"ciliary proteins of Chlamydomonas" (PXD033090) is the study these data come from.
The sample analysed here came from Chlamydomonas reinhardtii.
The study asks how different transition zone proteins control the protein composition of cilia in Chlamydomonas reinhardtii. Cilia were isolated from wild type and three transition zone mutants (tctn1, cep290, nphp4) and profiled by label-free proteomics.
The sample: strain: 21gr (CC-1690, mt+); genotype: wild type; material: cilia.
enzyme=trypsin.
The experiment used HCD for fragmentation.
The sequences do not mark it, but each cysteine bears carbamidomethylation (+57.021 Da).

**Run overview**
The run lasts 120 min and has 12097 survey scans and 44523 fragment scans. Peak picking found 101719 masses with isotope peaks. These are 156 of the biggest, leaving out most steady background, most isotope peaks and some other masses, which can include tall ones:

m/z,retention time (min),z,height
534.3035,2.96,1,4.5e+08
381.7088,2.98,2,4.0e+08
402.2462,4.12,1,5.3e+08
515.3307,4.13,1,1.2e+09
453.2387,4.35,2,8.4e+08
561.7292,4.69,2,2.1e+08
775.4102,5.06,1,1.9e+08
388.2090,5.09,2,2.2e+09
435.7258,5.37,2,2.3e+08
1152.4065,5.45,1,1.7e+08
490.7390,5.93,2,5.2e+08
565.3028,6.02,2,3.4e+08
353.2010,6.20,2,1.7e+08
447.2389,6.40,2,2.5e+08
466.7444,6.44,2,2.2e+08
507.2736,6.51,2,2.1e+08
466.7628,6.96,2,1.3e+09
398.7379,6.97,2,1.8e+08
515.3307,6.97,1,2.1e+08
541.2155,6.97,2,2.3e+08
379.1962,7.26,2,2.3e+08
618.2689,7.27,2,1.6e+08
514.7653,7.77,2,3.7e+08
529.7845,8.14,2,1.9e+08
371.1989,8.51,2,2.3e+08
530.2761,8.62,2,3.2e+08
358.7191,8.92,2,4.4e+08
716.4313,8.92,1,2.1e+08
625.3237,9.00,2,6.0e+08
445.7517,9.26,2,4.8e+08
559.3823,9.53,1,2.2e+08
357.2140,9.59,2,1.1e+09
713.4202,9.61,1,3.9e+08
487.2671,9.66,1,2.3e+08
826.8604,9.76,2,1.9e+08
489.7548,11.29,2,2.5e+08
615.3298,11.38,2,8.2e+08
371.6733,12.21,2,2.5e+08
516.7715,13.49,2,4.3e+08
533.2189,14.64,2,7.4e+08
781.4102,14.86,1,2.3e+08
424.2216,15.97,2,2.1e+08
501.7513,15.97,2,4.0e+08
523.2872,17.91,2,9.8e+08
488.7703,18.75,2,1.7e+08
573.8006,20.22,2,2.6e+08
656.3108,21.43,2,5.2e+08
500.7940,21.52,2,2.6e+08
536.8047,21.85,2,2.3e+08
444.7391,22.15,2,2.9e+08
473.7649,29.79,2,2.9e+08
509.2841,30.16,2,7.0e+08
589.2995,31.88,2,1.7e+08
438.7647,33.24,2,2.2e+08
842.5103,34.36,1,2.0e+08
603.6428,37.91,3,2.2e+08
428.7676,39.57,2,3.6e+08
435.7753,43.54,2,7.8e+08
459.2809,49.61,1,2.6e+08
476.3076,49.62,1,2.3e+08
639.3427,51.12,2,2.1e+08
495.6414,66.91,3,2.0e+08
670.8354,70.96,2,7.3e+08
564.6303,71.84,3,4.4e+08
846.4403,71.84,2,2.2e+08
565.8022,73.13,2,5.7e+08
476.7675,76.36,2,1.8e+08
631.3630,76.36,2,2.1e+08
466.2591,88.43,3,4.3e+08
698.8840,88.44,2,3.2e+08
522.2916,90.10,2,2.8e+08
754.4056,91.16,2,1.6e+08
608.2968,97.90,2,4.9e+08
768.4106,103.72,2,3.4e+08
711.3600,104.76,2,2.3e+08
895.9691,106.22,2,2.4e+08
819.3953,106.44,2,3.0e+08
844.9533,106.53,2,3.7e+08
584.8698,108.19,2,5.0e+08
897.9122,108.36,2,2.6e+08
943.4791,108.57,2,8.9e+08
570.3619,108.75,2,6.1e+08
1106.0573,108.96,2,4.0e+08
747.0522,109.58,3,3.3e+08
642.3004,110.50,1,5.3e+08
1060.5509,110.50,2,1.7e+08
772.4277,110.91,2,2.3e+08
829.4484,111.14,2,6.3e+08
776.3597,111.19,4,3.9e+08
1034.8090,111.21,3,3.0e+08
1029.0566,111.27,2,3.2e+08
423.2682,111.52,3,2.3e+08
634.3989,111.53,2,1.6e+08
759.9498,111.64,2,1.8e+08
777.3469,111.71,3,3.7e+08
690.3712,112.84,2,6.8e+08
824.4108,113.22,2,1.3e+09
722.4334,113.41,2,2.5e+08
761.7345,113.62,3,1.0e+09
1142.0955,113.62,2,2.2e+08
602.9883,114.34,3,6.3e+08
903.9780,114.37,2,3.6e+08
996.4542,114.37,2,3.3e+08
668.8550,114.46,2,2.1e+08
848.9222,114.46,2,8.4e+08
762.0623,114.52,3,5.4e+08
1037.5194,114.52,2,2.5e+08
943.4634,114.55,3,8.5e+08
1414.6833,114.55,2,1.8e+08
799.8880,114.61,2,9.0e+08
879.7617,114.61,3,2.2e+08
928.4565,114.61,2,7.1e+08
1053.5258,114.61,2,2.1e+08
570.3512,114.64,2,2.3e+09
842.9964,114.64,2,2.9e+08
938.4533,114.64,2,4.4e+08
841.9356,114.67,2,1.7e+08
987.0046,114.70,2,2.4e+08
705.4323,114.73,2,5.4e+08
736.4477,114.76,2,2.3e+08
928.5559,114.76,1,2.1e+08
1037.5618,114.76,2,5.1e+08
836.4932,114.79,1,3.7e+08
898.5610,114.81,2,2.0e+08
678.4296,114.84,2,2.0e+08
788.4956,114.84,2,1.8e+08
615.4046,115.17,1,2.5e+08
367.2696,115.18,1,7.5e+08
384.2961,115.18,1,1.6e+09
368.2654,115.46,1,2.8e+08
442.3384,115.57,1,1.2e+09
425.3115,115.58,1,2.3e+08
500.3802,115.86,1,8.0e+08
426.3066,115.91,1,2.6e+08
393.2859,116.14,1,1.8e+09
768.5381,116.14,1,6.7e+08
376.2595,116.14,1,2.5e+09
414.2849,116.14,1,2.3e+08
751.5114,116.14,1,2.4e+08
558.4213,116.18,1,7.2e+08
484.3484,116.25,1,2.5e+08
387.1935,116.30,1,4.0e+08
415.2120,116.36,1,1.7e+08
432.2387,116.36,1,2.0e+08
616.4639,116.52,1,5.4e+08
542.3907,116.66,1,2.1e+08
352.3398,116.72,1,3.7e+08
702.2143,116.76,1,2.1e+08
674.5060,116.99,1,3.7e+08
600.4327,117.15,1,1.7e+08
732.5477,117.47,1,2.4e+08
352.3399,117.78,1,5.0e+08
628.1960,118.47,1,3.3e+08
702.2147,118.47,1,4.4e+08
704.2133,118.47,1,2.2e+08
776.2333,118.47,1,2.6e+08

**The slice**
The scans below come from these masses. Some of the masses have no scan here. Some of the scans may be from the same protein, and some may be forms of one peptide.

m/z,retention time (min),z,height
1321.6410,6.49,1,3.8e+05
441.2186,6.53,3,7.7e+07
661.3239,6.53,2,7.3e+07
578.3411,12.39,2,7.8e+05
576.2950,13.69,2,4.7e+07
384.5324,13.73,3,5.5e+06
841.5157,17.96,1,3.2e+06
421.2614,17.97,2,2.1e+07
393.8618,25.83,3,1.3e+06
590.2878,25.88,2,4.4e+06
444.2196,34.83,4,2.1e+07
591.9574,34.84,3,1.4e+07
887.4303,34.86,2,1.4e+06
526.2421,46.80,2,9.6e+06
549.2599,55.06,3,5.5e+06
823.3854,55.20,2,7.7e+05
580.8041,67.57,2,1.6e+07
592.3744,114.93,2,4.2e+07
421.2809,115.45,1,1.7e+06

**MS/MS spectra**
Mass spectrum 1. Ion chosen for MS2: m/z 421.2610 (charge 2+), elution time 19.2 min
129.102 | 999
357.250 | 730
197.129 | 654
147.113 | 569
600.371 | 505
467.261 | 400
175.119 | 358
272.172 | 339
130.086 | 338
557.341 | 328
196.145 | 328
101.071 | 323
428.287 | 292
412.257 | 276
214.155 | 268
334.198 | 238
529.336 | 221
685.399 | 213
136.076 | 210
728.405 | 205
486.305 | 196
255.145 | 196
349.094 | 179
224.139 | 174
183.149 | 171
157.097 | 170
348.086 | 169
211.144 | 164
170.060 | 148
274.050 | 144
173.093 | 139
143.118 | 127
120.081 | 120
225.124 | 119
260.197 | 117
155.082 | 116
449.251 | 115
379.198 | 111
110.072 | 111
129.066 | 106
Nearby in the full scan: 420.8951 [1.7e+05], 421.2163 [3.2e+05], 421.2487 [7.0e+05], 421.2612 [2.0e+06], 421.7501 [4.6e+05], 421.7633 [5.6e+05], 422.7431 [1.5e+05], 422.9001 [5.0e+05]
Interpretation: QLATAPLK (prob. 0.99)
Matched peaks: [(129.102, "y1-H2O+"), (357.250, "y3+"), (147.113, "y1+"), (600.371, "y6+"), (467.261, "b5-H2O+"), (130.086, "y1-NH3+"), (101.071, "a1+"), (428.287, "y4+"), (412.257, "parent-H2O++"), (214.155, "a2+"), (529.336, "y5+"), (224.139, "b2-H2O+"), (183.149, "int(PL-CO)"), (211.144, "int(PL)"), (173.093, "int(AT)"), (225.124, "b2-NH3+"), (260.197, "y2+"), (155.082, "int(AT-H2O)")]

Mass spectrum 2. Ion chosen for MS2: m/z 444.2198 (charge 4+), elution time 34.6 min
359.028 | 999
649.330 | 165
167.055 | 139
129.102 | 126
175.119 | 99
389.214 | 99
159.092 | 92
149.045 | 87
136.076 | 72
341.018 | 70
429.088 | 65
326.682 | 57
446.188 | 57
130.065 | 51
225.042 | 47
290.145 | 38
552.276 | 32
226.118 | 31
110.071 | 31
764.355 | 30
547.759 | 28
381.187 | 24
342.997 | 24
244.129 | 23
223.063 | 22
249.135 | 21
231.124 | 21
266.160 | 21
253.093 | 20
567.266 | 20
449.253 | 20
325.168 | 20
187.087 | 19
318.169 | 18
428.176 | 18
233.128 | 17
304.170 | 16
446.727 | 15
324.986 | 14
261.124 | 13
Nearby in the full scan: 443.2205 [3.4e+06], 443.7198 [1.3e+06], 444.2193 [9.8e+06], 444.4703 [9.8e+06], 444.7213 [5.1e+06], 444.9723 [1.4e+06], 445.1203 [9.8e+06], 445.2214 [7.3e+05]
Interpretation: KHDWISDKDPYVDR (prob. 0.99)
Matched peaks: [(649.330, "y5+"), (175.119, "y1+"), (389.214, "y3+"), (159.092, "immonium W"), (136.076, "immonium Y"), (446.188, "int(SDKD)"), (290.145, "y2+"), (552.276, "y4+"), (110.071, "immonium H"), (764.355, "y6+"), (547.759, "y9++"), (381.187, "b3+"), (249.135, "b2-NH3+"), (266.160, "b2+"), (567.266, "b4+"), (325.168, "y5++"), (446.727, "y7++")]

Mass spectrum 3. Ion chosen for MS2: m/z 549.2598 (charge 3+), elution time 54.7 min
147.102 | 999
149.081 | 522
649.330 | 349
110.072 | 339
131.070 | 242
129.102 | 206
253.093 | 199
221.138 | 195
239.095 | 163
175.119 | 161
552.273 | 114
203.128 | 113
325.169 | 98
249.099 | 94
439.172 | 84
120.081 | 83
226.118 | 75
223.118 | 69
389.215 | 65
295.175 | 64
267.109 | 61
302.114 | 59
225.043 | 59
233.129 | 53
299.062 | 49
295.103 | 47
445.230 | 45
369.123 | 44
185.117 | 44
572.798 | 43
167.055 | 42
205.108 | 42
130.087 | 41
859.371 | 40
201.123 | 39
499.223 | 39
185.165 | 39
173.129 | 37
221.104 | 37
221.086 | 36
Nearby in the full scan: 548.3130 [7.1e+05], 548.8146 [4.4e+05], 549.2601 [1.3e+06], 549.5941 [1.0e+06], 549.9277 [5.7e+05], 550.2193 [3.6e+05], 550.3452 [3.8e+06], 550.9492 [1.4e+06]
Relative to scan 2, this peptide measures about 128.09 Da lighter. Shared peaks include that scan's y1+, y3+, y4+, y5+ and y5++. Moved by the same mass: scan 2's b3+ to 253.093 (b2+ here), b4+ to 439.172 (b3+ here).
Interpretation: HDWISDKDPYVDR (prob. 0.99)
Matched peaks: [(649.330, "y5+"), (110.072, "immonium H"), (253.093, "b2+"), (175.119, "y1+"), (552.273, "y4+"), (325.169, "y5++"), (439.172, "b3+"), (389.215, "y3+"), (499.223, "b8++")]

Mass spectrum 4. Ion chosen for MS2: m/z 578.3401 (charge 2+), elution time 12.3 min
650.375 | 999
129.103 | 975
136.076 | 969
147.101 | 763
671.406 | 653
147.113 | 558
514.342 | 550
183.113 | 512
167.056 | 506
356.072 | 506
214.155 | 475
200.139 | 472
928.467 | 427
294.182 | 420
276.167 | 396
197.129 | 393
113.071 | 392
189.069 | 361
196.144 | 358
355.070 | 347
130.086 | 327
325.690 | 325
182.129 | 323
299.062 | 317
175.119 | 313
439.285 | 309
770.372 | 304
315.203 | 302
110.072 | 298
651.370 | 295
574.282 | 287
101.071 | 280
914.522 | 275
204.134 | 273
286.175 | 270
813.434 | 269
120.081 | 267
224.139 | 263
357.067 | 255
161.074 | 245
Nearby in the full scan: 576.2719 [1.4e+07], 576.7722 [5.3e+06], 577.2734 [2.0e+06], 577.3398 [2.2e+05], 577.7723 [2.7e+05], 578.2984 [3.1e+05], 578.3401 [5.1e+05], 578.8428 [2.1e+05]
Relative to scan 1, the neutral mass is about 314.16 Da heavier. The peaks in common include scan 1's y1+. Shifted by that mass: that scan's y3+ to 671.406 (y6+ here), y6+ to 914.522 (y9+ here).
Interpretation: QLATAPLKEGK (prob. 0.90)
Matched peaks: [(129.103, "y1-H2O+"), (671.406, "y6+"), (147.113, "y1+"), (214.155, "a2+"), (130.086, "y1-NH3+"), (101.071, "a1+"), (914.522, "y9+"), (204.134, "y2+"), (224.139, "b2-H2O+")]

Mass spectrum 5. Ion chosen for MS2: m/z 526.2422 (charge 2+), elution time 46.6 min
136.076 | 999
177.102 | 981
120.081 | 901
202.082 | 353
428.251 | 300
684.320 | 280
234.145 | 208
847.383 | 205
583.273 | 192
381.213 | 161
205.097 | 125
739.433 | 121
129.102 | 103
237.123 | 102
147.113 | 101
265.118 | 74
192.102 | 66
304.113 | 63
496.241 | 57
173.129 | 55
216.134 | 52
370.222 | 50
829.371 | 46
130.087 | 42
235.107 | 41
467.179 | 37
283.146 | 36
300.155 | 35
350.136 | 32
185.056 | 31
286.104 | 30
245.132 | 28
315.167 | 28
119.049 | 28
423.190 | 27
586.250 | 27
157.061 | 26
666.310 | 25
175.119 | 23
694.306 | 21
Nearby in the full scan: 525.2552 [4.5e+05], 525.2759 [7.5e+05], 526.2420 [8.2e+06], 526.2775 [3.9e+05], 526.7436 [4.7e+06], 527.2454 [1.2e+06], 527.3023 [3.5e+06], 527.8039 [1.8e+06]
Interpretation: GFYTSDFSK (prob. 0.99)
Matched peaks: [(136.076, "immonium Y"), (177.102, "a2+"), (120.081, "immonium F"), (684.320, "y6+"), (234.145, "y2+"), (847.383, "y7+"), (583.273, "y5+"), (381.213, "y3+"), (205.097, "b2+"), (129.102, "y1-H2O+"), (237.123, "int(YT-CO)"), (147.113, "y1+"), (265.118, "int(YT)"), (304.113, "int(TSD)"), (496.241, "y4+"), (216.134, "y2-H2O+"), (829.371, "y7-H2O+"), (130.087, "y1-NH3+"), (235.107, "int(FS)"), (467.179, "int(YTSD)"), (350.136, "int(SDF)"), (286.104, "int(TSD-H2O)"), (666.310, "y6-H2O+")]

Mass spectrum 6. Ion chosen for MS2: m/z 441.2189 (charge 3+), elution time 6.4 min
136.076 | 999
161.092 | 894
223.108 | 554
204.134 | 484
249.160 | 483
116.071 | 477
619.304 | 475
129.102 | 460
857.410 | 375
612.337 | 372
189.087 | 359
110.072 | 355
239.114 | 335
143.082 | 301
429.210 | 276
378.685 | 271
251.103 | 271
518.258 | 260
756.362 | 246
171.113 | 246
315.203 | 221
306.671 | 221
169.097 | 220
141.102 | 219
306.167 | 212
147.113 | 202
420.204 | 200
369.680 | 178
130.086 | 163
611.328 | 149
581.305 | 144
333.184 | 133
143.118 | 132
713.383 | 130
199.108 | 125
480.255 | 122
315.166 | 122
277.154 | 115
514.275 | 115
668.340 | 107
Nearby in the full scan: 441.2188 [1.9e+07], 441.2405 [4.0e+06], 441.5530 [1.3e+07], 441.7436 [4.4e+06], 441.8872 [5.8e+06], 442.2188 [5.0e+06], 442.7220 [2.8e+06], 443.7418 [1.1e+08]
Interpretation: TSYITHTGQEGK (prob. 0.99)
Matched peaks: [(136.076, "immonium Y"), (161.092, "a2+"), (223.108, "int(SY-CO)"), (204.134, "y2+"), (249.160, "int(YI-CO)"), (619.304, "y6+"), (129.102, "y1-H2O+"), (857.410, "y8+"), (189.087, "b2+"), (110.072, "immonium H"), (239.114, "int(TH)"), (429.210, "y8++"), (378.685, "y7++"), (251.103, "int(SY)"), (518.258, "y5+"), (756.362, "y7+"), (147.113, "y1+"), (420.204, "y8-H2O++"), (369.680, "y7-H2O++"), (130.086, "y1-NH3+"), (315.166, "y3-H2O+"), (277.154, "int(YI)")]

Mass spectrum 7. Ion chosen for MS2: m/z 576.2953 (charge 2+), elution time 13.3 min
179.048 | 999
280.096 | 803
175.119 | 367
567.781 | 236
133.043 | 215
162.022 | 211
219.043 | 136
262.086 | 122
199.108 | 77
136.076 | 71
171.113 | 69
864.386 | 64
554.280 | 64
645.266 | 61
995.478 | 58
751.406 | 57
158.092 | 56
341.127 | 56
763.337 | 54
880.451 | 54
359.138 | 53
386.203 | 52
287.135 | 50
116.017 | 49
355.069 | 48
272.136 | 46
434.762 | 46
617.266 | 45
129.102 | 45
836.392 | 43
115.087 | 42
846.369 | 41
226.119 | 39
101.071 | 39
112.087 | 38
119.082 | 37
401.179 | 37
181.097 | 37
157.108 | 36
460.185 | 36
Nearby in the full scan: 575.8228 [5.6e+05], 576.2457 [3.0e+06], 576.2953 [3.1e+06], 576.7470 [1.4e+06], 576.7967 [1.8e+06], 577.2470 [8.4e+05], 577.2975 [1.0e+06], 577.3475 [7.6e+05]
Interpretation: RDEFTNTIR (prob. 0.99)
Matched peaks: [(175.119, "y1+"), (567.781, "parent-NH3++"), (864.386, "b7+"), (995.478, "y8+"), (751.406, "y6+"), (158.092, "y1-NH3+"), (763.337, "b6+"), (880.451, "y7+"), (272.136, "b2+"), (836.392, "a7+"), (846.369, "b7-H2O+"), (112.087, "immonium R-NH3"), (401.179, "b3+"), (157.108, "y1-H2O+")]

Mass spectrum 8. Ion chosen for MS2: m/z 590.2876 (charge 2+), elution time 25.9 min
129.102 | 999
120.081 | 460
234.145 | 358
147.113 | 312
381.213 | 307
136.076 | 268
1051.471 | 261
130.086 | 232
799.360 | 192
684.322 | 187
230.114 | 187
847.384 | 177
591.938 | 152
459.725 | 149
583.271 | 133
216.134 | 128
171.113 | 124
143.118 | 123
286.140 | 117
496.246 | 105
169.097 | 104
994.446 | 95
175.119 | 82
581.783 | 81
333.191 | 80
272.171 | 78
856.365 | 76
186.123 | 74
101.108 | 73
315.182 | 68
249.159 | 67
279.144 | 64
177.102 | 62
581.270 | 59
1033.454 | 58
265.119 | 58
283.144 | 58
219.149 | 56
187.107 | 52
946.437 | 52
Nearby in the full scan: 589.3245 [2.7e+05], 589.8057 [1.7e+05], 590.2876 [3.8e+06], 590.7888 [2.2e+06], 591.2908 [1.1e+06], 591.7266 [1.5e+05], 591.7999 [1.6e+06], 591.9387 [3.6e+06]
Against scan 5, this peptide measures about 128.09 Da heavier. Shared peaks include that scan's y1+, y2+, y3+, y5+ and y7+. Moved by the same mass: scan 5's b2+ to 333.191 (b3+ here).
Interpretation: KGFYTSDFSK (prob. 0.99)
Matched peaks: [(129.102, "y1-H2O+"), (120.081, "immonium F"), (234.145, "y2+"), (147.113, "y1+"), (381.213, "y3+"), (136.076, "immonium Y"), (1051.471, "y9+"), (130.086, "y1-NH3+"), (799.360, "b7+"), (847.384, "y7+"), (583.271, "y5+"), (216.134, "y2-H2O+"), (169.097, "b2-NH3+"), (994.446, "y8+"), (333.191, "b3+"), (186.123, "b2+"), (101.108, "a1+"), (315.182, "b3-H2O+"), (1033.454, "b9+"), (265.119, "int(YT)"), (946.437, "b8+")]

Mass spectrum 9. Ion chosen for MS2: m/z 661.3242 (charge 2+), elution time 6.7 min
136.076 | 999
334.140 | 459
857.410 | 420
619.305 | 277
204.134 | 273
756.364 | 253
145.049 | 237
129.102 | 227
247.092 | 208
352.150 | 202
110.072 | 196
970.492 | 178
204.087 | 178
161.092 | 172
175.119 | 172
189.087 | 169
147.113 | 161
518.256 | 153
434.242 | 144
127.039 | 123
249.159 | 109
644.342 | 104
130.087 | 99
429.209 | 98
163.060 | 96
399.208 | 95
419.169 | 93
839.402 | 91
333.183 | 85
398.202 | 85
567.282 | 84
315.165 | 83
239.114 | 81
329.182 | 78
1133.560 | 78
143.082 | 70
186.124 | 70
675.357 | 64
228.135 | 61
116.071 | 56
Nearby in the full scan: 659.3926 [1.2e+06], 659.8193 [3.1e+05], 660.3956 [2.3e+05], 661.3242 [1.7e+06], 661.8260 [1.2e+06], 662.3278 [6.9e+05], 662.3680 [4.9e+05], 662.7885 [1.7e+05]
The same neutral mass as scan 6, in a different charge state and at about the same time. Recurring here: that scan's b2+, y1+, y2+, y5+, y6+, y7+, y8+ and y8++.
Interpretation: TSYITHTGQEGK (prob. 0.99)
Matched peaks: [(136.076, "immonium Y"), (334.140, "b3-H2O+"), (857.410, "y8+"), (619.305, "y6+"), (204.134, "y2+"), (756.364, "y7+"), (129.102, "y1-H2O+"), (352.150, "b3+"), (110.072, "immonium H"), (970.492, "y9+"), (161.092, "a2+"), (189.087, "b2+"), (147.113, "y1+"), (518.256, "y5+"), (130.087, "y1-NH3+"), (429.209, "y8++"), (839.402, "y8-H2O+"), (567.282, "y10++"), (315.165, "y3-H2O+"), (239.114, "int(TH)"), (1133.560, "y10+"), (186.124, "y2-H2O+")]

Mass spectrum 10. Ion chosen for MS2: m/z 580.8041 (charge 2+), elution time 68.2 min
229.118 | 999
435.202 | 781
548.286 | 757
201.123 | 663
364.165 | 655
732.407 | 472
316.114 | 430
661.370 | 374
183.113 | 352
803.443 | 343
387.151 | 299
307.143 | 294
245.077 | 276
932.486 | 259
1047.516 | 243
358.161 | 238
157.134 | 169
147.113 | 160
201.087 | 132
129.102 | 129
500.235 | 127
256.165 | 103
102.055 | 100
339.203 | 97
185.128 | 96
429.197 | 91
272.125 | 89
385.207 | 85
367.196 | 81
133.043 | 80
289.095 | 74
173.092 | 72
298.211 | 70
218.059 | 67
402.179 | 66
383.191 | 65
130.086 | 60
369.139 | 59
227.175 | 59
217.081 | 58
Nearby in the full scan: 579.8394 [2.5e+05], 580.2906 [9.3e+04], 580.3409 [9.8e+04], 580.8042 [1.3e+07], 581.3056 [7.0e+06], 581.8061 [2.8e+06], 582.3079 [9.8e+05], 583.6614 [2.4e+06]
Interpretation: LDEAAILAGCK (prob. 0.99)
Matched peaks: [(229.118, "b2+"), (435.202, "y4+"), (548.286, "y5+"), (201.123, "a2+"), (364.165, "y3+"), (732.407, "y7+"), (316.114, "int(DEA)"), (661.370, "y6+"), (803.443, "y8+"), (387.151, "int(DEAA)"), (307.143, "y2+"), (245.077, "int(DE)"), (932.486, "y9+"), (1047.516, "y10+"), (358.161, "b3+"), (157.134, "int(AI-CO)"), (147.113, "y1+"), (201.087, "int(EA)"), (129.102, "y1-H2O+"), (500.235, "b5+"), (256.165, "int(AAI)"), (102.055, "immonium E"), (185.128, "int(AI)"), (429.197, "b4+"), (272.125, "int(EAA)"), (385.207, "int(EAAI)"), (133.043, "immonium C(cam)"), (289.095, "int(AGC)"), (173.092, "int(EA-CO)"), (298.211, "int(AIL)"), (218.059, "int(GC)"), (402.179, "int(LAGC)"), (130.086, "y1-NH3+"), (227.175, "int(IL)"), (217.081, "int(DE-CO)")]

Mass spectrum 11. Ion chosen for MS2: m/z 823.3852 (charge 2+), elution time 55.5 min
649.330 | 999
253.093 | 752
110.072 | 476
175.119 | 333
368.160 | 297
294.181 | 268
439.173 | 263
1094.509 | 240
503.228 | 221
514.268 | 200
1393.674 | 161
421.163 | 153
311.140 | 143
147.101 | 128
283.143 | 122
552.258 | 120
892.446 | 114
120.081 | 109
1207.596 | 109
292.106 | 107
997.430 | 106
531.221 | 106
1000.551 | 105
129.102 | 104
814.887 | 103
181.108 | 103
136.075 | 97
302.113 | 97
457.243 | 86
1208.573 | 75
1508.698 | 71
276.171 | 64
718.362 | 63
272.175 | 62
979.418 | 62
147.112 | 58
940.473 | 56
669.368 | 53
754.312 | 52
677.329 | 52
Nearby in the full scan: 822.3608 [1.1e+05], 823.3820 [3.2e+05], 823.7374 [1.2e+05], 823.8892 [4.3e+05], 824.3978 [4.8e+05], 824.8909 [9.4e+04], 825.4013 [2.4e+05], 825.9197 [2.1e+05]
The same neutral mass as scan 3, in a different charge state. The peaks in common include that scan's b2+, b3+, y1+ and y5+.
Interpretation: HDWISDKDPYVDR (prob. 0.99)
Matched peaks: [(649.330, "y5+"), (253.093, "b2+"), (110.072, "immonium H"), (175.119, "y1+"), (439.173, "b3+"), (1393.674, "y11+"), (421.163, "b3-H2O+"), (552.258, "b4+"), (892.446, "y7+"), (1207.596, "y10+"), (997.430, "b8+"), (136.075, "immonium Y"), (302.113, "int(DW)"), (1508.698, "y12+"), (979.418, "b8-H2O+"), (754.312, "b6+")]

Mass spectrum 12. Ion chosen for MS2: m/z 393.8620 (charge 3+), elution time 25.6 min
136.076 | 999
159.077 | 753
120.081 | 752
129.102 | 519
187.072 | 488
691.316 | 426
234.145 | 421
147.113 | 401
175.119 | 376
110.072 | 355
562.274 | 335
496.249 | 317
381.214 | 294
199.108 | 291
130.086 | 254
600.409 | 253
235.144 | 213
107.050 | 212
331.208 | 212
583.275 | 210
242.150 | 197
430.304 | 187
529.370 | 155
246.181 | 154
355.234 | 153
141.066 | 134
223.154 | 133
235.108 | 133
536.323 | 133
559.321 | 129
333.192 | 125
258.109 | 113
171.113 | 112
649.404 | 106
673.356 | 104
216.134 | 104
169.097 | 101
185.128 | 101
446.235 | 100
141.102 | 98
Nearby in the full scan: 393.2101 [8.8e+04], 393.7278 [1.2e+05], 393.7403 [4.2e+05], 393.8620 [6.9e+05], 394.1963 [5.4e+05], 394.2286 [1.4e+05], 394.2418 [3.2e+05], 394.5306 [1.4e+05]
Same neutral mass as scan 8, at another charge and at about the same time. The peaks in common include scan 8's b3+, y1+, y2+, y3+ and y5+.
Interpretation: KGFYTSDFSK (prob. 0.99)
Matched peaks: [(136.076, "immonium Y"), (120.081, "immonium F"), (129.102, "y1-H2O+"), (234.145, "y2+"), (147.113, "y1+"), (381.214, "y3+"), (130.086, "y1-NH3+"), (583.275, "y5+"), (333.192, "b3+"), (216.134, "y2-H2O+"), (169.097, "b2-NH3+")]
Probable co-eluting peptide: DAAVALVK (2+), giving b2+ 187.072, y2+ 246.181, b3+ 258.109, y4+ 430.304, y5+ 529.370, y6+ 600.409

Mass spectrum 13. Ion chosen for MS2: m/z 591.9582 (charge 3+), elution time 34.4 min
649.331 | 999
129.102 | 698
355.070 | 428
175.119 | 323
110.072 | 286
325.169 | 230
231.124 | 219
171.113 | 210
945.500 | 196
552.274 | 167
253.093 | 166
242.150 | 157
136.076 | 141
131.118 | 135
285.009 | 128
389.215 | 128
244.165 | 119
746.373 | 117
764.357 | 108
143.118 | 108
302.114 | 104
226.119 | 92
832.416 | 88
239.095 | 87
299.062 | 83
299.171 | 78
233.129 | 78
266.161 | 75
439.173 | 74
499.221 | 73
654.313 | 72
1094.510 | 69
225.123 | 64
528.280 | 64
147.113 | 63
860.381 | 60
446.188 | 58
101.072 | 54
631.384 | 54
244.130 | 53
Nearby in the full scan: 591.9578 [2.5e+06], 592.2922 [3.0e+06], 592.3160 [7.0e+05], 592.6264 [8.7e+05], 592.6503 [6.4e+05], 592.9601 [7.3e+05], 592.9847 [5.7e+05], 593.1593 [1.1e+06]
Same neutral mass as scan 2, in a different charge state and at about the same time. The peaks in common include scan 2's b2+, y1+, y3+, y4+, y5+, y5++ and y6+.
Interpretation: KHDWISDKDPYVDR (prob. 0.99)
Matched peaks: [(649.331, "y5+"), (175.119, "y1+"), (110.072, "immonium H"), (325.169, "y5++"), (552.274, "y4+"), (136.076, "immonium Y"), (389.215, "y3+"), (764.357, "y6+"), (266.161, "b2+"), (439.173, "int(HDW)"), (1094.510, "y9+"), (446.188, "int(SDKD)")]

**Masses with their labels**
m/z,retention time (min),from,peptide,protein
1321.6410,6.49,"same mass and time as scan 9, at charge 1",TSYITHTGQEGK,Uncharacterized protein (A8ICC1)
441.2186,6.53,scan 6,TSYITHTGQEGK,Uncharacterized protein (A8ICC1)
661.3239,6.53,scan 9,TSYITHTGQEGK,Uncharacterized protein (A8ICC1)
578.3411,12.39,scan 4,QLATAPLKEGK,Uncharacterized protein (A8ICC1)
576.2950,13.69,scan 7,RDEFTNTIR,Uncharacterized protein (A8ICC1)
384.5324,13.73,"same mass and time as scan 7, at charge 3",RDEFTNTIR,Uncharacterized protein (A8ICC1)
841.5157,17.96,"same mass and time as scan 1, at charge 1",QLATAPLK,Uncharacterized protein (A8ICC1)
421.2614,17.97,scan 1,QLATAPLK,Uncharacterized protein (A8ICC1)
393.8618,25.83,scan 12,KGFYTSDFSK,Uncharacterized protein (A8ICC1)
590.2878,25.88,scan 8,KGFYTSDFSK,Uncharacterized protein (A8ICC1)
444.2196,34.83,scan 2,KHDWISDKDPYVDR,Uncharacterized protein (A8ICC1)
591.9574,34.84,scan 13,KHDWISDKDPYVDR,Uncharacterized protein (A8ICC1)
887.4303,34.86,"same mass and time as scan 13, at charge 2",KHDWISDKDPYVDR,Uncharacterized protein (A8ICC1)
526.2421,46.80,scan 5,GFYTSDFSK,Uncharacterized protein (A8ICC1)
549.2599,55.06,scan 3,HDWISDKDPYVDR,Uncharacterized protein (A8ICC1)
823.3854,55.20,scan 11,HDWISDKDPYVDR,Uncharacterized protein (A8ICC1)
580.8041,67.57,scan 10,LDEAAILAGCK,Uncharacterized protein (A8ICC1)
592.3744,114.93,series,"likely a PEG-type polymer or detergent, one of a series with steps of C2H4O",-
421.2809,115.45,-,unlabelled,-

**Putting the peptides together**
- Scans 1, 2, 3, 4, 5, 6, 7, 8, 9, 10, 11, 12 and 13: 9 peptides of Uncharacterized protein (CHLRE_10g424250v5, A8ICC1). These scans cover residues 6-16, 22-33, 51-61, 70-83 and 95-113 of its 242 residues.